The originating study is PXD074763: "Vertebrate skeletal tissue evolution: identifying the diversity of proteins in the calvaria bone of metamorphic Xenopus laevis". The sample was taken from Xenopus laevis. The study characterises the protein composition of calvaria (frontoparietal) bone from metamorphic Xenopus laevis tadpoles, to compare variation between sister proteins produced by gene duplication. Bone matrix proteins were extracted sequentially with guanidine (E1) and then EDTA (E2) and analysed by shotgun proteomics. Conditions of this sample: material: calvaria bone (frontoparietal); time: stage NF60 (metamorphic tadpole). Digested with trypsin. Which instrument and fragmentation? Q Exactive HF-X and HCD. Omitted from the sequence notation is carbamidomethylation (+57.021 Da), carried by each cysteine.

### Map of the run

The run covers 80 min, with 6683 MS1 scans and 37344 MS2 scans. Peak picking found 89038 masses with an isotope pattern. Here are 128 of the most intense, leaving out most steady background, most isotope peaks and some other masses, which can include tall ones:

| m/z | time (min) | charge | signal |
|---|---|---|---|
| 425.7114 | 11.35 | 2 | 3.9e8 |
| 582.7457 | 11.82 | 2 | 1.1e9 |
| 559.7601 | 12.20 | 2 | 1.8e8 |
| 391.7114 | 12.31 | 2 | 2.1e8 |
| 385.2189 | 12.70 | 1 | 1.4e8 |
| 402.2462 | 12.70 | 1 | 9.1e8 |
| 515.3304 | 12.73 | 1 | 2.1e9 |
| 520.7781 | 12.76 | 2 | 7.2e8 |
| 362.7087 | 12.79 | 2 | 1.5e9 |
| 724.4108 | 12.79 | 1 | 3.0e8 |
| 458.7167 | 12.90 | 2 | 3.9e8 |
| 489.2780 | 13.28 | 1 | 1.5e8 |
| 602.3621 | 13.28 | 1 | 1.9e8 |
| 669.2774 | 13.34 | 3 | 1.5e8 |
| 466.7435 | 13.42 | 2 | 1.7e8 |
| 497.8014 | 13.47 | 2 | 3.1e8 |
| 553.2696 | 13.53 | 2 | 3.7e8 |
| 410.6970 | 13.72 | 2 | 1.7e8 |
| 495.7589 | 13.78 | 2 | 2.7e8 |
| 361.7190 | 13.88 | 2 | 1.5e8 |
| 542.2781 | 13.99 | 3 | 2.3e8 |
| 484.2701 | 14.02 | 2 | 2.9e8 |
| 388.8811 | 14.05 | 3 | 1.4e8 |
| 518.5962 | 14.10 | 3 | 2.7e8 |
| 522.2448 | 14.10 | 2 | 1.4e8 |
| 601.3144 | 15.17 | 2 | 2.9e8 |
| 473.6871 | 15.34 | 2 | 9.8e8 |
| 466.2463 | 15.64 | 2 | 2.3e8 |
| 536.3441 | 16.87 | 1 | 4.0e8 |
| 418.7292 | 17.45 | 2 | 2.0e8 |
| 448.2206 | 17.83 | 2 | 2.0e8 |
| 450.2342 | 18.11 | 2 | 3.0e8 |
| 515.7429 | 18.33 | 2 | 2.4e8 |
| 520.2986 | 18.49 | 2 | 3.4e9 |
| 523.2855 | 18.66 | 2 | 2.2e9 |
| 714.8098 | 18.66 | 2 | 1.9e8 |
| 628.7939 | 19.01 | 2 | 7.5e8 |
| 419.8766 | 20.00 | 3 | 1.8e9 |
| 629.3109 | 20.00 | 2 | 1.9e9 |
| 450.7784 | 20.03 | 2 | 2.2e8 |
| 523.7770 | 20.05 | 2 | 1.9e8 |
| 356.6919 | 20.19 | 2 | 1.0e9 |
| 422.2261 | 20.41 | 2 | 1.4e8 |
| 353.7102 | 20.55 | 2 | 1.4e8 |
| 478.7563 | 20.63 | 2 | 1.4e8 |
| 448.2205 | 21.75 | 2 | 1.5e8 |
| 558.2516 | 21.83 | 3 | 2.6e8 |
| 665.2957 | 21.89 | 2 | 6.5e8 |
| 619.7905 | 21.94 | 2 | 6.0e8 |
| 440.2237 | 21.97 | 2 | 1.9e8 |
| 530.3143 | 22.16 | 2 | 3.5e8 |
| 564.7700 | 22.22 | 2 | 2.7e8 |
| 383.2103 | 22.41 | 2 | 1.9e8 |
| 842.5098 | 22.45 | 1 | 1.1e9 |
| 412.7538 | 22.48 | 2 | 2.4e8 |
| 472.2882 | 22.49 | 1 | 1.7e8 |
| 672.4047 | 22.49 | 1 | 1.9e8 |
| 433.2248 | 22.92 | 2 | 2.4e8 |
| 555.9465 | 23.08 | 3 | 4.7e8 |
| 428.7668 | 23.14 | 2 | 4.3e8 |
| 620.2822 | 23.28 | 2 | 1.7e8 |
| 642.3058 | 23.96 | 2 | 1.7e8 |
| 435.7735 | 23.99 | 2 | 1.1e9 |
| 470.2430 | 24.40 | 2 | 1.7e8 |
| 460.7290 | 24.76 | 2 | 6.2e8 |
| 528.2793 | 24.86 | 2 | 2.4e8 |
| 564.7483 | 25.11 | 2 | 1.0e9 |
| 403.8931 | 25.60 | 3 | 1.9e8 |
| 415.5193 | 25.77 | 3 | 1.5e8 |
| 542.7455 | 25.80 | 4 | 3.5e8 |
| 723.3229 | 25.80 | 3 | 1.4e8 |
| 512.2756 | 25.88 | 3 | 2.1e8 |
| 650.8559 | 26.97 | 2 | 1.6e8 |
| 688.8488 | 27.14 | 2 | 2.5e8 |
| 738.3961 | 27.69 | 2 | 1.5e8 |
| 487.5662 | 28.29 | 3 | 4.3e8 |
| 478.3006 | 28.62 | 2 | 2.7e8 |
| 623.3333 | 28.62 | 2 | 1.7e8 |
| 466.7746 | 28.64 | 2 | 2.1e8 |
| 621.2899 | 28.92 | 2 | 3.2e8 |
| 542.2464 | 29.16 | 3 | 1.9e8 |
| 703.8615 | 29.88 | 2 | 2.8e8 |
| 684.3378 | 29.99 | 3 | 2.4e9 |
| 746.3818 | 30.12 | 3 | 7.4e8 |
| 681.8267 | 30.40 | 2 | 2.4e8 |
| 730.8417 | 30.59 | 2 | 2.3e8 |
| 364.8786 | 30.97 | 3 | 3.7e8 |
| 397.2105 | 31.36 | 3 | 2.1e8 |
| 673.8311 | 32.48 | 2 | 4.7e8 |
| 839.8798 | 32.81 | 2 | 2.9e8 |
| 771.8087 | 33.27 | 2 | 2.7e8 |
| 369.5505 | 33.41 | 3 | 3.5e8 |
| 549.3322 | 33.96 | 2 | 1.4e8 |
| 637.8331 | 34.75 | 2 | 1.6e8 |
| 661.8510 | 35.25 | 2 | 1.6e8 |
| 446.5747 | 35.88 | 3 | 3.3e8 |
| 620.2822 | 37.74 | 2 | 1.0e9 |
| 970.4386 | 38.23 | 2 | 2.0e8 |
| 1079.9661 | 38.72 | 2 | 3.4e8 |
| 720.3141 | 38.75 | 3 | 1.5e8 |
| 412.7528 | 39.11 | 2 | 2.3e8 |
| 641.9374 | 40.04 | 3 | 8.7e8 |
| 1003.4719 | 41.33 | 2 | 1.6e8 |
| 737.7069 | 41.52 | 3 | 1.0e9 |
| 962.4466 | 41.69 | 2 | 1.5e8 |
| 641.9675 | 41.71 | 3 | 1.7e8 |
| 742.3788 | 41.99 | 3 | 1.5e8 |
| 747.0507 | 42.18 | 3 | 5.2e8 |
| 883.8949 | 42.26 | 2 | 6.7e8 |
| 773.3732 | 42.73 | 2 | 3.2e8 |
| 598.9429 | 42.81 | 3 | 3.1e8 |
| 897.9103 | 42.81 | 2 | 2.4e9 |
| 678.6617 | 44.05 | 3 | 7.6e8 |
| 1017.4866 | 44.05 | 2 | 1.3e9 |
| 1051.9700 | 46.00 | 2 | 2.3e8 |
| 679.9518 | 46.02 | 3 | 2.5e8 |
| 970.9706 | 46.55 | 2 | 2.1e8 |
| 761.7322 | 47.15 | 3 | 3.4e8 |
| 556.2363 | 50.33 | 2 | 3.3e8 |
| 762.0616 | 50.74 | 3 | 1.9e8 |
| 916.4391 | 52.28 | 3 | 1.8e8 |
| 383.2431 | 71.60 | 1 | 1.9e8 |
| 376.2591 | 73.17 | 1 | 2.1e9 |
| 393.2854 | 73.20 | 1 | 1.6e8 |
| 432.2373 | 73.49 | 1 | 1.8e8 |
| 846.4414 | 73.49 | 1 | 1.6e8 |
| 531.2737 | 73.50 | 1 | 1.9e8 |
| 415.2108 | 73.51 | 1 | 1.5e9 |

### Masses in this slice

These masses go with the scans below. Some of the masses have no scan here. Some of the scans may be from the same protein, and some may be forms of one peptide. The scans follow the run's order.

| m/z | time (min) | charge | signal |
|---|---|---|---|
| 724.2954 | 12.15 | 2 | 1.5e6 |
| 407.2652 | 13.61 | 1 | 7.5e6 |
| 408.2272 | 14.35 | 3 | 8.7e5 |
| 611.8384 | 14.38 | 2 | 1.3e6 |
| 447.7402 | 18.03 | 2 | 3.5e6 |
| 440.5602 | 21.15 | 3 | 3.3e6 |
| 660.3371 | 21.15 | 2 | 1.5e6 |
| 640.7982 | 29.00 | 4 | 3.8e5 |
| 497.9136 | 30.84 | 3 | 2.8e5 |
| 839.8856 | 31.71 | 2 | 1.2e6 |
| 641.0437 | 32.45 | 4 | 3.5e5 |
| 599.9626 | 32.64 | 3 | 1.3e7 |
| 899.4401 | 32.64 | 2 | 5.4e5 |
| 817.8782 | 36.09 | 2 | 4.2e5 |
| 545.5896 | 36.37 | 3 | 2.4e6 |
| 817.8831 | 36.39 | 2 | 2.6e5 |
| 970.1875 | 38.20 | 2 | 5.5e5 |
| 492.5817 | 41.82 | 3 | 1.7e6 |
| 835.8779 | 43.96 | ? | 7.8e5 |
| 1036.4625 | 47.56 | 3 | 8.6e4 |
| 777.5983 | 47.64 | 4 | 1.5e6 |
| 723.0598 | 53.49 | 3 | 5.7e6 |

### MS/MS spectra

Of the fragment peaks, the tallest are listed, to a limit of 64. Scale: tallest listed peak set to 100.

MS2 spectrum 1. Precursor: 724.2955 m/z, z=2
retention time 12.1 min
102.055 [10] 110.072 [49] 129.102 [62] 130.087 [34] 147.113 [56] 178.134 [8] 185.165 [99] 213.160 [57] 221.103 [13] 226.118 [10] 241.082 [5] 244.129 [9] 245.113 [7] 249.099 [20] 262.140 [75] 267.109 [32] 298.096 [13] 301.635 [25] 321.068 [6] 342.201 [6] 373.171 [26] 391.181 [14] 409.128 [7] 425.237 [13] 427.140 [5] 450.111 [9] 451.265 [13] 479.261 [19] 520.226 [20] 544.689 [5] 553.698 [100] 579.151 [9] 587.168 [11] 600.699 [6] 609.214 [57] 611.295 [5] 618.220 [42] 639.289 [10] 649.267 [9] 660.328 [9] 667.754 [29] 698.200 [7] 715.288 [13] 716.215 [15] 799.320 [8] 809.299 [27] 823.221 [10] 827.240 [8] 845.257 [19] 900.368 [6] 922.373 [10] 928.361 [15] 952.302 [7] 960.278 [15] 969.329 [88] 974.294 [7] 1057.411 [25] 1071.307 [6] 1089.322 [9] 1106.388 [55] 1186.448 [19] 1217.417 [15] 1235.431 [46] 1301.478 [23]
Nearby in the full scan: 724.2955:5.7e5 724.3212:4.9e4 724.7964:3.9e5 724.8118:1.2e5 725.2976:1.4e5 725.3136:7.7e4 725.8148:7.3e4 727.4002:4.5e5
Peaks accounted for: 102.055: immonium E | 110.072: immonium H | 129.102: y1-H2O | 130.087: y1-NH3 | 147.113: y1 | 185.165: a2 | 213.160: b2 | 244.129: y2-H2O | 245.113: y2-NH3 | 249.099: internal-EH-H2O | 262.140: y2 | 267.109: internal-EH | 298.096: internal-HC | 321.068: internal-CC | 342.201: b3 | 373.171: y3-H2O | 391.181: y3 | 409.128: internal-EHC-H2O | 427.140: internal-EHC | 450.111: internal-CCE | 451.265: a4 | 479.261: b4 | 520.226: y4 | 544.689: y8-H2O++ | 553.698: y8++ | 579.151: internal-CCEE | 587.168: internal-EHCC | 609.214: y9-H2O++ | 611.295: a5 | 618.220: y9++ | 639.289: b5 | 649.267: y5 | 667.754: y10++ | 715.288: p-H2O++ | 799.320: b6 | 809.299: y6 | 900.368: a7 | 928.361: b7 | 952.302: y7-NH3 | 969.329: y7 | 1057.411: b8 | 1106.388: y8 | 1186.448: b9 | 1217.417: y9-H2O | 1235.431: y9 | 1301.478: b10
Peptide matches:
#1 LVEHCCEEEDK | 0.99

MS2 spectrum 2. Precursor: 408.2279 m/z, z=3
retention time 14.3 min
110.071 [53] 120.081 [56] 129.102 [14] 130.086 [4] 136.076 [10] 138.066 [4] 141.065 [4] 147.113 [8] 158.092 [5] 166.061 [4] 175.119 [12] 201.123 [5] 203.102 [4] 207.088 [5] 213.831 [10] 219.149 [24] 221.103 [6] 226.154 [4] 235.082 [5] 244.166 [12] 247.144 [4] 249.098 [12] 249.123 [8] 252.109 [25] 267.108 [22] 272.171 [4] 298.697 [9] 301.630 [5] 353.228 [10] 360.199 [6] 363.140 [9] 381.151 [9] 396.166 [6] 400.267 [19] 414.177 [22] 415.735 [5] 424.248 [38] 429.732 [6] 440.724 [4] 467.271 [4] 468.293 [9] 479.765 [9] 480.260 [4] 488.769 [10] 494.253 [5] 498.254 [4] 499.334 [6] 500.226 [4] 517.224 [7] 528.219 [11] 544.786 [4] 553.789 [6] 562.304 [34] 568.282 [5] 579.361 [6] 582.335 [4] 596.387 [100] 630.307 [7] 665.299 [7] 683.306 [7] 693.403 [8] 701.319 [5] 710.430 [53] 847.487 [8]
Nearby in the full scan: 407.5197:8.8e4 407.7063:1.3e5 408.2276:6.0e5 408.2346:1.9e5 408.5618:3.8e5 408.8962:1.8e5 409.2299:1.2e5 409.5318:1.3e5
Peaks accounted for: 110.071: immonium H | 120.081: immonium F | 129.102: y1-H2O | 130.086: y1-NH3 | 147.113: y1 | 219.149: a2 | 226.154: y2-H2O | 244.166: y2 | 247.144: b2 | 249.098: internal-EH-H2O | 252.109: internal-HN | 267.108: internal-EH | 298.697: y5++ | 353.228: internal-PVR | 363.140: internal-EHN-H2O | 381.151: internal-EHN | 396.166: internal-FEH-H2O | 400.267: y3 | 414.177: internal-FEH | 415.735: y7-NH3++ | 424.248: y7++ | 467.271: internal-NPVR | 479.765: y8-H2O++ | 480.260: y8-NH3++ | 488.769: y8++ | 499.334: y4 | 528.219: internal-FEHN | 553.789: y9-NH3++ | 562.304: y9++ | 579.361: y5-NH3 | 596.387: y5 | 693.403: y6-NH3 | 710.430: y6 | 847.487: y7
Peptide matches:
#1 VFEHNPVRPK | 0.99

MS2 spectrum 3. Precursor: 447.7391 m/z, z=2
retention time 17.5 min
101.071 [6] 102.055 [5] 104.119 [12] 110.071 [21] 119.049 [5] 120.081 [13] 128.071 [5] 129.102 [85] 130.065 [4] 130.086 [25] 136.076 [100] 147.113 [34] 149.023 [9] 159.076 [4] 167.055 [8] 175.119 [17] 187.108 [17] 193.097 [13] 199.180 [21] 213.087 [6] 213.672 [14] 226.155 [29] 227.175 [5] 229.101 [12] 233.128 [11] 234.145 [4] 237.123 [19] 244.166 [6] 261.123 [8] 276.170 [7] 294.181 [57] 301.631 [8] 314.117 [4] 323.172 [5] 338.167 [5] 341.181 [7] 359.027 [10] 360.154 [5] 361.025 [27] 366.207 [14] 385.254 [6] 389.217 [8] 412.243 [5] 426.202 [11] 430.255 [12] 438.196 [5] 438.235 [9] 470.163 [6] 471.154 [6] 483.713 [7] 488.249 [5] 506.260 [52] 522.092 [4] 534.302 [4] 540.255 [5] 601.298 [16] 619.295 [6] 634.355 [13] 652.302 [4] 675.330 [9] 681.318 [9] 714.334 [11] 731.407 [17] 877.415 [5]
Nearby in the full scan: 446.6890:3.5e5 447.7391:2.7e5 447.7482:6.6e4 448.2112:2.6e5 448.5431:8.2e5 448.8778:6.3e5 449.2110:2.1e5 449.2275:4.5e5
Peaks accounted for: 120.081: immonium F | 129.102: y1-H2O | 130.086: y1-NH3 | 136.076: immonium Y | 147.113: y1 | 213.087: internal-PD | 226.155: internal-PK | 233.128: a2 | 261.123: b2 | 276.170: y2-H2O | 294.181: y2 | 341.181: internal-KPD | 360.154: internal-PDF | 366.207: y6++ | 389.217: b3 | 438.235: internal-PKPD | 488.249: y4-H2O | 506.260: y4 | 601.298: b5 | 634.355: y5 | 731.407: y6
Peptide matches:
#1 YPKPDFK | 0.98

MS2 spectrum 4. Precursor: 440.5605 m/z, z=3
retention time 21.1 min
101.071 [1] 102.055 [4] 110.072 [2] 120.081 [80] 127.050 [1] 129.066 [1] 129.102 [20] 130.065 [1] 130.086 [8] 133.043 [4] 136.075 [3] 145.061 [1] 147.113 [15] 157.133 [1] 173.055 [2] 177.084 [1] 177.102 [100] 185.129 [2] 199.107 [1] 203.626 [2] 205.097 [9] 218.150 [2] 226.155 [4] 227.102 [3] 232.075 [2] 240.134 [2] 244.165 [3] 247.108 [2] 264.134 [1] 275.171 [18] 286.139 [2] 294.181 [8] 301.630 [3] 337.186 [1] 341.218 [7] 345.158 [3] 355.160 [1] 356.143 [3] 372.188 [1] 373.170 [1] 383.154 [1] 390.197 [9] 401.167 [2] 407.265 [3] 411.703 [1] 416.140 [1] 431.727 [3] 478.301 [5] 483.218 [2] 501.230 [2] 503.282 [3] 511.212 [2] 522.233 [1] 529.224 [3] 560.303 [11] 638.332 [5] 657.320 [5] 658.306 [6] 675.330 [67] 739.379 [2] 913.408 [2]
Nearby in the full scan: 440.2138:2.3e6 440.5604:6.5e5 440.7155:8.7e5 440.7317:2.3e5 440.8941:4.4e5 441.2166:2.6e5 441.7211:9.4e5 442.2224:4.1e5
Peaks accounted for: 102.055: immonium E | 120.081: immonium F | 129.102: y1-H2O | 130.086: y1-NH3 | 133.043: immonium C(cam) | 147.113: y1 | 226.155: b2 | 294.181: y2 | 345.158: internal-CAL | 356.143: internal-PEE | 407.265: y3 | 478.301: y4 | 638.332: y5 | 739.379: y6 | 913.408: b8
Peptide matches:
#1 PKPEETCALFK | 0.98

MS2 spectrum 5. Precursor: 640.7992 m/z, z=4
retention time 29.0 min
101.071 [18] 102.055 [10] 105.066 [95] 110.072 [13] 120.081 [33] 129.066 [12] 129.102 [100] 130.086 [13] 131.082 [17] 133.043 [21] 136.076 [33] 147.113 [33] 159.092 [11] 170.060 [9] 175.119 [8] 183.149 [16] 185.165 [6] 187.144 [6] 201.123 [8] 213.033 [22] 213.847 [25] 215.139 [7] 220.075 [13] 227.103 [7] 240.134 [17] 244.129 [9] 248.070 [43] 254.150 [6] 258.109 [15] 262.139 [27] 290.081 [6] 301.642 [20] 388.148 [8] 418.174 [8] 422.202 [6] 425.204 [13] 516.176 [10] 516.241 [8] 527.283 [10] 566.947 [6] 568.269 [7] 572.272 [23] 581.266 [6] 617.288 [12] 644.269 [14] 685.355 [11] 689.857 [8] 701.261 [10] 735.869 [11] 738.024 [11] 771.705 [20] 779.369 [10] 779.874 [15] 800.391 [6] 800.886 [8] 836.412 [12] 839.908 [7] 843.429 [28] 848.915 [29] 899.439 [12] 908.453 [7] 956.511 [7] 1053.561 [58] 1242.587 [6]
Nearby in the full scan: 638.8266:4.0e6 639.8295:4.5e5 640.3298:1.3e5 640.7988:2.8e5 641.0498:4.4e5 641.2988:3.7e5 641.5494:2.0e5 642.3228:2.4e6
Peaks accounted for: 102.055: immonium E | 120.081: immonium F | 129.102: y1-H2O | 130.086: y1-NH3 | 133.043: immonium C(cam) | 136.076: immonium Y | 147.113: y1 | 187.144: internal-TL-CO | 215.139: internal-TL | 220.075: a2 | 227.103: internal-PE | 244.129: y2-H2O | 248.070: b2 | 262.139: y2 | 290.081: internal-EC | 388.148: internal-TGND | 418.174: internal-CEK | 425.204: y3 | 516.176: internal-PECE | 527.283: y9++ | 572.272: y4 | 644.269: internal-PECEK | 685.355: y5 | 735.869: y12++ | 738.024: y19+++ | 771.705: y20+++ | 800.391: y13++ | 800.886: y13++ isotope | 839.908: y14-H2O++ | 843.429: y7 | 848.915: y14++ | 899.439: y15++ | 956.511: y8 | 1053.561: y9
Peptide matches:
#1 SCTGNDKTPECEKPIGTLFYDK | 0.99

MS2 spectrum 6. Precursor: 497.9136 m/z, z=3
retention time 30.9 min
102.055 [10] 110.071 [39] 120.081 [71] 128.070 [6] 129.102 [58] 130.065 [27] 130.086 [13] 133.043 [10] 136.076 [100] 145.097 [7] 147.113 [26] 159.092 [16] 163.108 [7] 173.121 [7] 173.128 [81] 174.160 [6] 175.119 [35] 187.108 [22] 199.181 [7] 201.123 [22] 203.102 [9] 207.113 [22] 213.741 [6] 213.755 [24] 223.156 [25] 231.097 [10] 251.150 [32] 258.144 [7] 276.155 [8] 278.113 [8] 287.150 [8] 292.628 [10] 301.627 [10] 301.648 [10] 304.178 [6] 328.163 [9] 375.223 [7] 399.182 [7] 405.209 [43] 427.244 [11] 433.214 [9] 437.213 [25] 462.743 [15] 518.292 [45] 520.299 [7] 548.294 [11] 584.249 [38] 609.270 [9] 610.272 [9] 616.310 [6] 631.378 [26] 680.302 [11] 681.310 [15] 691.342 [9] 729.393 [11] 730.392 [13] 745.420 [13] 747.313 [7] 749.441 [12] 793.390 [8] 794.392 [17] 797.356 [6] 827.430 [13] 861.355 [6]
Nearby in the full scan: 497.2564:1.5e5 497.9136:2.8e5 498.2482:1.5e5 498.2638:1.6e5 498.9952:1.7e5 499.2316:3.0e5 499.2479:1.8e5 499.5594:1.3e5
Peaks accounted for: 102.055: immonium E | 110.071: immonium H | 136.076: immonium Y | 175.119: y1 | 223.156: a2 | 251.150: b2 | 292.628: b5++ | 304.178: b3-H2O | 405.209: y3 | 437.213: b4 | 518.292: y4 | 584.249: b5 | 631.378: y5 | 745.420: y6 | 747.313: b6 | 797.356: b7-CH4SO | 861.355: b7
Peptide matches:
#1 HIADM[+15.9949]YNLLTER | 0.99

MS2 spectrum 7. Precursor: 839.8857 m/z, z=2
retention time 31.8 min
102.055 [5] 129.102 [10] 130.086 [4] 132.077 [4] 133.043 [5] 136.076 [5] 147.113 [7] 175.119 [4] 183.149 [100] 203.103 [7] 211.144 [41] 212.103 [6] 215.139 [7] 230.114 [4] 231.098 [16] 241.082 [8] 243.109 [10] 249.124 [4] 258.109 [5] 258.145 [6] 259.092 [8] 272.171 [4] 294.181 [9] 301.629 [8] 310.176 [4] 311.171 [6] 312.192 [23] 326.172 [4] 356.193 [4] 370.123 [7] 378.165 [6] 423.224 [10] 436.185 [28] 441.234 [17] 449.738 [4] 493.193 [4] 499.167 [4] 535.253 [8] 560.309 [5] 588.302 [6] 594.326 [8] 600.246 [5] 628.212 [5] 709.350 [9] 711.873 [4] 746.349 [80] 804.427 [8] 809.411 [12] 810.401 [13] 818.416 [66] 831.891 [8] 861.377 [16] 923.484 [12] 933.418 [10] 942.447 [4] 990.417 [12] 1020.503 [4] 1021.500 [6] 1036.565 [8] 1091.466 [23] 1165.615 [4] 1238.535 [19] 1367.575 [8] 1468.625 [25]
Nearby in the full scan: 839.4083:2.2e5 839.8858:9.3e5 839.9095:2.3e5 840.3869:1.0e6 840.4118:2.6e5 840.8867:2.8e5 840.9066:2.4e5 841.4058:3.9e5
Peaks accounted for: 102.055: immonium E | 129.102: y1-H2O | 130.086: y1-NH3 | 133.043: immonium C(cam) | 147.113: y1 | 183.149: a2 | 203.103: internal-TE-CO | 211.144: b2 | 212.103: internal-PN | 215.139: internal-IT | 231.098: internal-TE | 249.124: internal-FT | 258.145: y2-H2O | 294.181: b3-H2O | 311.171: internal-PNV | 312.192: b3 | 378.165: internal-TEF | 423.224: b4-H2O | 436.185: y3 | 441.234: b4 | 493.193: internal-FTED | 535.253: y4 | 560.309: a5 | 588.302: b5 | 600.246: internal-PNVCE | 746.349: y6 | 861.377: y7 | 933.418: b8 | 990.417: y8 | 1091.466: y9 | 1238.535: y10 | 1367.575: y11 | 1468.625: y12
Peptide matches:
#1 PITEFTEDPNVCEK | 0.99

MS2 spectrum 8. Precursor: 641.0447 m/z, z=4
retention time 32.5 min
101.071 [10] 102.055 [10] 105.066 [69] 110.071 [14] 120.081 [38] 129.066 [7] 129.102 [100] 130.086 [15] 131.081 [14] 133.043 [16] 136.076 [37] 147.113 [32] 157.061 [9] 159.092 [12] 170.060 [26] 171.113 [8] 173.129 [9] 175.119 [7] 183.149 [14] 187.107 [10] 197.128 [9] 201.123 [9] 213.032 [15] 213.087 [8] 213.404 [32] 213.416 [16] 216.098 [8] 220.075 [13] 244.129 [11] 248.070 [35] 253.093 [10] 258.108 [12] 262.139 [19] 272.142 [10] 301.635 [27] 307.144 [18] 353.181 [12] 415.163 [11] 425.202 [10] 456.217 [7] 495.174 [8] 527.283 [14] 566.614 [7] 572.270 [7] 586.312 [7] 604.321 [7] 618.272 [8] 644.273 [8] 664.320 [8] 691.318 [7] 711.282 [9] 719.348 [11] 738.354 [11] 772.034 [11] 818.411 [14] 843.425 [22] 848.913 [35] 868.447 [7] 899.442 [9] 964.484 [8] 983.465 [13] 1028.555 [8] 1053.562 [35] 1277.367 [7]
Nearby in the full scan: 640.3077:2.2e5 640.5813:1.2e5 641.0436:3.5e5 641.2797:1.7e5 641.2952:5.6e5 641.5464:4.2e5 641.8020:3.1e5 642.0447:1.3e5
Against scan 5, this peptide measures about 0.98 Da heavier. The peaks in common include scan 5's y2, y3, y4, y7, y9, y9++, y14++ and y15++. Shifted by that mass, divided by the ion's charge: scan 5's y19+++ to 738.354, y20+++ to 772.034.
Peaks accounted for: 102.055: immonium E | 120.081: immonium F | 129.102: y1-H2O | 130.086: y1-NH3 | 133.043: immonium C(cam) | 136.076: immonium Y | 147.113: y1 | 220.075: a2 | 244.129: y2-H2O | 248.070: b2 | 262.139: y2 | 425.202: y3 | 527.283: y9++ | 572.270: y4 | 644.273: internal-PECEK | 719.348: y18+++ | 738.354: y19+++ | 772.034: y20+++ | 843.425: y7 | 848.913: y14++ | 899.442: y15++ | 1053.562: y9
Peptide matches:
#1 SCTGN[+0.9840]DKTPECEKPIGTLFYDK | 0.90

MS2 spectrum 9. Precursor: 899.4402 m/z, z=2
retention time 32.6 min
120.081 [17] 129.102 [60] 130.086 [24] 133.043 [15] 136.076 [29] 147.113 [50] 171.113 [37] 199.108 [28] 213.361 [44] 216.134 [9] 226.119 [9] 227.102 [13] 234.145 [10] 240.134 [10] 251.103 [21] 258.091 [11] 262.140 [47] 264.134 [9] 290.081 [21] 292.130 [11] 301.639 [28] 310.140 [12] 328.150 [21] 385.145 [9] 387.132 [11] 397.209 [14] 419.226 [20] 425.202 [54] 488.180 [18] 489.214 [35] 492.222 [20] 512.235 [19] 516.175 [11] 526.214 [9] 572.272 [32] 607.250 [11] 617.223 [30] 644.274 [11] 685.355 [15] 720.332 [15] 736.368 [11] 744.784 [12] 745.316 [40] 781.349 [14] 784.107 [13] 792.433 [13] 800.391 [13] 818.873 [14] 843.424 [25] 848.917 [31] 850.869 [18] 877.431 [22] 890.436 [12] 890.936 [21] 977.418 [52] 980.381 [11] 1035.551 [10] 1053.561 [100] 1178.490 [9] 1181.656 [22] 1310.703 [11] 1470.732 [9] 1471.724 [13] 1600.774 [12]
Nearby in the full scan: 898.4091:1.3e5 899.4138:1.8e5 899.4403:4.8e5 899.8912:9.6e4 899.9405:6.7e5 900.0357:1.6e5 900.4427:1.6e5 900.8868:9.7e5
Against scan 5, the neutral mass is about 762.30 Da lighter. Recurring here: that scan's y2, y3, y4, y5, y7, y9, y13++ and y14++.
Peaks accounted for: 120.081: immonium F | 129.102: y1-H2O | 130.086: y1-NH3 | 133.043: immonium C(cam) | 136.076: immonium Y | 147.113: y1 | 171.113: a2 | 199.108: b2 | 227.102: internal-PE | 262.140: y2 | 290.081: internal-EC | 310.140: b3-H2O | 328.150: b3 | 387.132: internal-PEC | 419.226: internal-GTLF | 425.202: y3 | 488.180: b4 | 516.175: internal-PECE | 572.272: y4 | 617.223: b5 | 644.274: internal-PECEK | 685.355: y5 | 745.316: b6 | 800.391: y13++ | 843.424: y7 | 848.917: y14++ | 890.436: p-H2O++ | 890.936: p-H2O++ isotope | 1035.551: y9-H2O | 1053.561: y9 | 1181.656: y10 | 1310.703: y11 | 1470.732: y12 | 1471.724: y12 isotope
Peptide matches:
#1 TPECEKPIGTLFYDK | 0.99

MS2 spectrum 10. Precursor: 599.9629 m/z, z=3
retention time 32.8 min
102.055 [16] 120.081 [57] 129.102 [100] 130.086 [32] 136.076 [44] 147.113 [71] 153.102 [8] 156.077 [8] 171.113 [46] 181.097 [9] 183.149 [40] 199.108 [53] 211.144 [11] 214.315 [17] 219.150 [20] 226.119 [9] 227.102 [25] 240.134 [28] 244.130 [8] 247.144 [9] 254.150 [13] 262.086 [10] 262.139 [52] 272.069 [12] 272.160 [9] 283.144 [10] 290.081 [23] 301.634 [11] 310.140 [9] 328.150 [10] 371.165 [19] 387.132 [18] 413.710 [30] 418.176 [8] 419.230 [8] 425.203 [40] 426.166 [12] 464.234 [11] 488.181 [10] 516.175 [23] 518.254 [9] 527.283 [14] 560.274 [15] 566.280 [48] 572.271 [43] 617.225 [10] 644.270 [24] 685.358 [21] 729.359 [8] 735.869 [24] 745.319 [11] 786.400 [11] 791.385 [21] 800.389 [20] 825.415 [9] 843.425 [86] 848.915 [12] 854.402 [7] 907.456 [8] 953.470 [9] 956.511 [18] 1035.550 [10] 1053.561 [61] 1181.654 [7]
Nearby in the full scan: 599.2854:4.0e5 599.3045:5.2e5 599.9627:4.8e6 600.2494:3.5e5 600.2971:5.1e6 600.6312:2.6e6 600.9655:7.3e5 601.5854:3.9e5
Same neutral mass as scan 9, at another charge and at about the same time. Recurring here: that scan's y3, y4, y5, y7, y9, y10, y13++ and y14++.
Peaks accounted for: 102.055: immonium E | 120.081: immonium F | 129.102: y1-H2O | 130.086: y1-NH3 | 136.076: immonium Y | 147.113: y1 | 171.113: a2 | 181.097: b2-H2O | 183.149: internal-PI-CO | 199.108: b2 | 211.144: internal-PI | 227.102: internal-PE | 244.130: y2-H2O | 254.150: internal-IGT-H2O | 262.086: internal-EC-CO | 262.139: y2 | 272.069: internal-EC-H2O | 272.160: internal-IGT | 290.081: internal-EC | 310.140: b3-H2O | 328.150: b3 | 387.132: internal-PEC | 418.176: internal-CEK | 419.230: internal-GTLF | 425.203: y3 | 426.166: internal-FYD | 488.181: b4 | 516.175: internal-PECE | 527.283: y9++ | 566.280: y14+++ | 572.271: y4 | 617.225: b5 | 644.270: internal-PECEK | 685.358: y5 | 735.869: y12++ | 745.319: b6 | 786.400: y6 | 791.385: y13-H2O++ | 800.389: y13++ | 825.415: y7-H2O | 843.425: y7 | 848.915: y14++ | 956.511: y8 | 1035.550: y9-H2O | 1053.561: y9 | 1181.654: y10
Peptide matches:
#1 TPECEKPIGTLFYDK | 0.99

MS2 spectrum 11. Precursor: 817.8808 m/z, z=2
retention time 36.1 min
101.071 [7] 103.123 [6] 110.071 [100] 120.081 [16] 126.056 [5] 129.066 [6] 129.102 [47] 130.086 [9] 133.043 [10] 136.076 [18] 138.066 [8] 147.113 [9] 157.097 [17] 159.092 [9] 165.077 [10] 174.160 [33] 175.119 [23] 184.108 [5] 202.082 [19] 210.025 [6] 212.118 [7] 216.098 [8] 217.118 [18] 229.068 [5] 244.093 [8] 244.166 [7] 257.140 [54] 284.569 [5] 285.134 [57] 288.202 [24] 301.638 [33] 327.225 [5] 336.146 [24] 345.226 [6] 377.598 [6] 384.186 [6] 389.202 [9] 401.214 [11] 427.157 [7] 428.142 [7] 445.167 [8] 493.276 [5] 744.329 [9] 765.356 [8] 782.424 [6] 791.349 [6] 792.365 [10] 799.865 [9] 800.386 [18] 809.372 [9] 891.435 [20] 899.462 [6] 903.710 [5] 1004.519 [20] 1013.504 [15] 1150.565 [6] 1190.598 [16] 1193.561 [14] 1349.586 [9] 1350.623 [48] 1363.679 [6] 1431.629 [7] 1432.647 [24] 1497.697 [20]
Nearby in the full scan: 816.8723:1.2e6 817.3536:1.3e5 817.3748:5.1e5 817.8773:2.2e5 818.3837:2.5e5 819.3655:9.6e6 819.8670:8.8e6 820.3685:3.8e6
Peaks accounted for: 110.071: immonium H | 120.081: immonium F | 133.043: immonium C(cam) | 136.076: immonium Y | 159.092: immonium W | 175.119: y1 | 257.140: a2 | 285.134: b2 | 384.186: y3-NH3 | 401.214: y3 | 427.157: b3-H2O | 445.167: b3 | 744.329: b5 | 792.365: y6 | 809.372: p-NH3++ | 891.435: y7 | 1004.519: y8 | 1190.598: y9 | 1350.623: y10 | 1497.697: y11
Peptide matches:
#1 HFCWIVNNYPER | 0.99

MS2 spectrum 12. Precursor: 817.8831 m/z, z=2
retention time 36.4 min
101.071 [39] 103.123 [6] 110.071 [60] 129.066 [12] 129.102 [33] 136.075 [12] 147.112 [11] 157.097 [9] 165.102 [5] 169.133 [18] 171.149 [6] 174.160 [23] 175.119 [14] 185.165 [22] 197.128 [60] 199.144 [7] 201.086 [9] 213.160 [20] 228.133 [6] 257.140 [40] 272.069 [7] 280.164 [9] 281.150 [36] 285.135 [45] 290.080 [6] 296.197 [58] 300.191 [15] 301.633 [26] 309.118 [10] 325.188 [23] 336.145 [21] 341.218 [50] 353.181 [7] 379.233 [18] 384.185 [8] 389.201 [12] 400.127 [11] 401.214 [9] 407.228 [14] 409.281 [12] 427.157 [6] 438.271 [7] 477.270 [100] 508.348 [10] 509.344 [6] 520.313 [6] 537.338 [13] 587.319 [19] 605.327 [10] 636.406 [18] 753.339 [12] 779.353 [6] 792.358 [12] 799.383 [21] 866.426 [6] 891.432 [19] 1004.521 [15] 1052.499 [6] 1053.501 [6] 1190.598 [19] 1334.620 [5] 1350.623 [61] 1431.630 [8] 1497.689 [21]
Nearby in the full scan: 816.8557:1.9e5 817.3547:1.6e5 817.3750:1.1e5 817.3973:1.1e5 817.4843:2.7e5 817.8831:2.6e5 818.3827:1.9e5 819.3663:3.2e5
Same precursor as scan 11 and at about the same time. Shared peaks include scan 11's y1, y3, y6, y7, y8, y9, y10 and y11.
Peaks accounted for: 110.071: immonium H | 136.075: immonium Y | 175.119: y1 | 257.140: a2 | 285.135: b2 | 384.185: y3-NH3 | 401.214: y3 | 427.157: b3-H2O | 792.358: y6 | 891.432: y7 | 1004.521: y8 | 1190.598: y9 | 1350.623: y10 | 1497.689: y11
Peptide matches:
#1 HFCWIVNNYPER | 0.99

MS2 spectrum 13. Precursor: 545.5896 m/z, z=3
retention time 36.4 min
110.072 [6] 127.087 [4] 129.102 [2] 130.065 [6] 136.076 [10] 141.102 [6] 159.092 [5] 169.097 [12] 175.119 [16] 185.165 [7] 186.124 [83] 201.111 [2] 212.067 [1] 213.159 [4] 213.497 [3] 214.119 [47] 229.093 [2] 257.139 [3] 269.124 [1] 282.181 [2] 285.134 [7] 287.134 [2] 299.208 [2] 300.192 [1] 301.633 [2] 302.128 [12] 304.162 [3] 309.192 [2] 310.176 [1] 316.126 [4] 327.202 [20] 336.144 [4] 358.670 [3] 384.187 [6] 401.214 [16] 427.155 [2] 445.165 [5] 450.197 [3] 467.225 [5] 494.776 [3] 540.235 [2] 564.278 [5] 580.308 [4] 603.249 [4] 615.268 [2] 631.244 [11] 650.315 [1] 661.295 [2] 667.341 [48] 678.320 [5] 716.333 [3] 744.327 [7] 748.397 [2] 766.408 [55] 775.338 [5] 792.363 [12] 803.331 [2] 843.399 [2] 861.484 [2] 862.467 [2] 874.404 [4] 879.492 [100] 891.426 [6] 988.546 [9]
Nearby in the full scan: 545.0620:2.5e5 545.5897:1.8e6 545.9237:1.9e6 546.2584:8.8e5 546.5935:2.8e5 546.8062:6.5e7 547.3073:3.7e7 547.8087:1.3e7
Same neutral mass as scan 11, at another charge and at about the same time. The peaks in common include that scan's b2, b3, b5, y1, y3, y6 and y7.
Peaks accounted for: 110.072: immonium H | 136.076: immonium Y | 159.092: immonium W | 175.119: y1 | 201.111: y3++ | 257.139: a2 | 285.134: b2 | 287.134: y2-NH3 | 304.162: y2 | 316.126: b4++ | 327.202: internal-IVN | 384.187: y3-NH3 | 401.214: y3 | 427.155: b3-H2O | 445.165: b3 | 564.278: y4 | 603.249: a4 | 631.244: b4 | 661.295: y5-NH3 | 678.320: y5 | 716.333: a5 | 744.327: b5 | 775.338: y6-NH3 | 792.363: y6 | 843.399: b6 | 874.404: y7-NH3 | 891.426: y7
Peptide matches:
#1 HFCWIVNNYPER | 0.99

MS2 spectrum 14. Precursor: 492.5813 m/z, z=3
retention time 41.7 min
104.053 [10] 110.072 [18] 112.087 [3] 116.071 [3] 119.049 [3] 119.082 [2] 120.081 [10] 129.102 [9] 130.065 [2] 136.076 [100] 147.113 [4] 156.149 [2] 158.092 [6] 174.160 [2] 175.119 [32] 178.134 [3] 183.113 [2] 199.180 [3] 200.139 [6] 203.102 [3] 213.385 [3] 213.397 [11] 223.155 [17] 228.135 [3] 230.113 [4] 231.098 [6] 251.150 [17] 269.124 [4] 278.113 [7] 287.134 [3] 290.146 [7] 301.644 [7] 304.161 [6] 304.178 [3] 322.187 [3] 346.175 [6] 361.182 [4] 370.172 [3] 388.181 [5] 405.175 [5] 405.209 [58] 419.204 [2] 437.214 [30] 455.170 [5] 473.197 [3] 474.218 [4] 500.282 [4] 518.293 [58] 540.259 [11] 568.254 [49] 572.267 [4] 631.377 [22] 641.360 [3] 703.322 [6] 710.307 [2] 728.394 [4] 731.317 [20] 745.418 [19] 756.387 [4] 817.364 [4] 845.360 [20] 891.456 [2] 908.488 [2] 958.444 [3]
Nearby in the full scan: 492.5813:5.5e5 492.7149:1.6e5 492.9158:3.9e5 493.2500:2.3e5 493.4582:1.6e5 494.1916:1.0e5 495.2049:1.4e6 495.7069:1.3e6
Compared with scan 6, this peptide measures about 16.00 Da lighter. Recurring here: scan 6's b2, b4, y1, y3, y4, y5 and y6. Shifted by that mass: that scan's b5 to 568.254, b6 to 731.317, b7 to 845.360.
Peaks accounted for: 104.053: immonium M | 110.072: immonium H | 112.087: immonium R-NH3 | 136.076: immonium Y | 158.092: y1-NH3 | 175.119: y1 | 200.139: internal-NL-CO | 203.102: internal-TE-CO | 223.155: a2 | 228.135: internal-NL | 231.098: internal-TE | 251.150: b2 | 278.113: internal-YN | 287.134: y2-NH3 | 304.161: y2 | 304.178: b3-H2O | 322.187: b3 | 388.181: y3-NH3 | 405.209: y3 | 419.204: b4-H2O | 437.214: b4 | 500.282: y4-H2O | 518.293: y4 | 540.259: a5 | 568.254: b5 | 631.377: y5 | 703.322: a6 | 728.394: y6-NH3 | 731.317: b6 | 745.418: y6 | 817.364: a7 | 845.360: b7 | 891.456: y7-NH3 | 908.488: y7 | 958.444: b8
Peptide matches:
#1 HIADMYNLLTER | 0.99

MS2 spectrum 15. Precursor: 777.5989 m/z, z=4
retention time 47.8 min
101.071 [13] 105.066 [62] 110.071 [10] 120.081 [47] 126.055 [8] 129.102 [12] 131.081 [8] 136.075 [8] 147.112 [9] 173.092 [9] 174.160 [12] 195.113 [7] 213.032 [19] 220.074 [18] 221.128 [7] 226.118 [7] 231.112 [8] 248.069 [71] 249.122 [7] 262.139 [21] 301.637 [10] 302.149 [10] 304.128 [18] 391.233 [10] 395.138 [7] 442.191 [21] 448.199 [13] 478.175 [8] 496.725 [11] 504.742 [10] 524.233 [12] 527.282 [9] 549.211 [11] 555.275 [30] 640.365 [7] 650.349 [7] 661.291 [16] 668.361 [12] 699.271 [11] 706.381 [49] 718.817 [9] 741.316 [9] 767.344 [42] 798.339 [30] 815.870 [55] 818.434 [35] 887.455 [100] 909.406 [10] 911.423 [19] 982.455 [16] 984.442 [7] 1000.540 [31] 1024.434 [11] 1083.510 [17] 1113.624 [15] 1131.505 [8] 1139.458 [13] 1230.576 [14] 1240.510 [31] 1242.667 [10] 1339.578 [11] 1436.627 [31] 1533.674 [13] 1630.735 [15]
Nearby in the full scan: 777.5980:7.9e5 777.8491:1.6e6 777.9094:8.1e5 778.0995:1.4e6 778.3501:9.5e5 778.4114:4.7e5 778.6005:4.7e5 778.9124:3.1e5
Peaks accounted for: 110.071: immonium H | 120.081: immonium F | 129.102: y1-H2O | 136.075: immonium Y | 147.112: y1 | 173.092: internal-TA | 195.113: internal-PP | 220.074: a2 | 221.128: internal-FT-CO | 231.112: internal-FT-H2O | 248.069: b2 | 249.122: internal-FT | 262.139: y2 | 391.233: internal-VPPP | 395.138: b3 | 478.175: b4-H2O | 524.233: y4 | 549.211: b5-H2O | 661.291: y5 | 718.817: y12++ | 741.316: internal-PDEHYV | 767.344: y13++ | 815.870: y14++ | 909.406: y7 | 1024.434: y8 | 1139.458: y9 | 1240.510: y10 | 1339.578: y11 | 1436.627: y12 | 1533.674: y13 | 1630.735: y14
Peptide matches:
#1 SCFTALGPDEHYVPPPVTDDTFHFDDK | 0.99

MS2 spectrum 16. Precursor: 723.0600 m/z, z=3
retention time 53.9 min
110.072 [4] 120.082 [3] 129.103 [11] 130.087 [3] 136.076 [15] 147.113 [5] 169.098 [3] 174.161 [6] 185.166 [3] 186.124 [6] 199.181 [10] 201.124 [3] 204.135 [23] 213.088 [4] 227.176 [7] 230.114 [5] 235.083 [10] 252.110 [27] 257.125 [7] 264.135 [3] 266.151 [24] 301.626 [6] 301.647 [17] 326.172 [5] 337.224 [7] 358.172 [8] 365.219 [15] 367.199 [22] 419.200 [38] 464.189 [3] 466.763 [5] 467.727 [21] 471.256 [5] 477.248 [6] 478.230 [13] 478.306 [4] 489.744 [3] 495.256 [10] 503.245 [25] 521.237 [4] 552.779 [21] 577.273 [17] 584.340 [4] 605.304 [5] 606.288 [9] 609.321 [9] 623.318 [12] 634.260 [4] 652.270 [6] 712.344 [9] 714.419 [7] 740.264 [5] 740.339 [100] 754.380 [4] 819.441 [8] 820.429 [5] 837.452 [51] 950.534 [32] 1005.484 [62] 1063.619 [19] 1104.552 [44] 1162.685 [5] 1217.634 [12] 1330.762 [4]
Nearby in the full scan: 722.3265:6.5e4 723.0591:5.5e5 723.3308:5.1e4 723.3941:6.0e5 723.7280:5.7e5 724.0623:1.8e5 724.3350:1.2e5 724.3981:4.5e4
Peaks accounted for: 110.072: immonium H | 129.103: y1-H2O | 130.087: y1-NH3 | 136.076: immonium Y | 147.113: y1 | 169.098: internal-PA | 186.124: y2-H2O | 199.181: internal-LL-CO | 204.135: y2 | 213.088: internal-PD | 227.176: internal-LL | 230.114: internal-TQ | 235.083: b2-NH3 | 252.110: b2 | 257.125: internal-QQ | 266.151: internal-PPA | 326.172: internal-PDL | 358.172: internal-TQQ | 365.219: internal-PPAV | 367.199: y3 | 419.200: b7++ | 464.189: b4 | 466.763: y8-H2O++ | 467.727: b8++ | 471.256: internal-LTQQ | 477.248: y4-H2O | 478.230: y4-NH3 | 478.306: internal-PPAVL | 495.256: y4 | 503.245: b9++ | 521.237: internal-TQQY | 552.779: b10++ | 577.273: b5 | 606.288: y5-NH3 | 609.321: b11++ | 623.318: y5 | 712.344: a6 | 714.419: y13++ | 740.339: b6 | 819.441: y7-H2O | 820.429: y7-NH3 | 837.452: y7 | 950.534: y8 | 1005.484: b9 | 1063.619: y9 | 1104.552: b10 | 1162.685: y10 | 1217.634: b11
Peptide matches:
#1 NHPDLYPPAVLLLTQQYGK | 0.99

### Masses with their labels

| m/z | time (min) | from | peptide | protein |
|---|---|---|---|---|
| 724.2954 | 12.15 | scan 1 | LVEHCCEEEDK | alb.L |
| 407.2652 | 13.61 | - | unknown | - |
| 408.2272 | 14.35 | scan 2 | VFEHNPVRPK | alb.L |
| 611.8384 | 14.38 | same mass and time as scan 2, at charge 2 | VFEHNPVRPK | alb.L |
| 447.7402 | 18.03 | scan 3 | YPKPDFK | alb.L |
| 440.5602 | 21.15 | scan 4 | PKPEETCALFK | alb.L |
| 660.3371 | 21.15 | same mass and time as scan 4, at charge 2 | PKPEETCALFK | alb.L |
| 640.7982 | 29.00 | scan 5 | SCTGNDKTPECEKPIGTLFYDK | alb.L |
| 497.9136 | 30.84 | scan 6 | HIADM[+15.9949]YNLLTER | alb.L |
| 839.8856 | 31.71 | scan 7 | PITEFTEDPNVCEK | a variant or close relative of alb.L |
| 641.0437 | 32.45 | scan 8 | SCTGN[+0.9840]DKTPECEKPIGTLFYDK | alb.L |
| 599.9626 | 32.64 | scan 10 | TPECEKPIGTLFYDK | alb.L |
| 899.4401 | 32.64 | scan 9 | TPECEKPIGTLFYDK | alb.L |
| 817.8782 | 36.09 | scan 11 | HFCWIVNNYPER | a variant or close relative of alb.L |
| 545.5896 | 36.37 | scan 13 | HFCWIVNNYPER | a variant or close relative of alb.L |
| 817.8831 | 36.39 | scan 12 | HFCWIVNNYPER | a variant or close relative of alb.L |
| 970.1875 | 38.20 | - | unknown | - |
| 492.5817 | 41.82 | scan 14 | HIADMYNLLTER | alb.L |
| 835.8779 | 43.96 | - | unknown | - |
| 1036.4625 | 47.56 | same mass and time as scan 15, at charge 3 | SCFTALGPDEHYVPPPVTDDTFHFDDK | a variant or close relative of alb.L |
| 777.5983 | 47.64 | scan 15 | SCFTALGPDEHYVPPPVTDDTFHFDDK | a variant or close relative of alb.L |
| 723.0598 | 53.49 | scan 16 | NHPDLYPPAVLLLTQQYGK | alb.L |

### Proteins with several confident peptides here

- Scans 1, 2, 3, 4, 5, 6, 7, 8, 9, 10, 11, 12, 13, 14, 15 and 16: 11 peptides of Uncharacterized LOC100189571 precursor (alb.L, A3KMU4) or of its close relatives.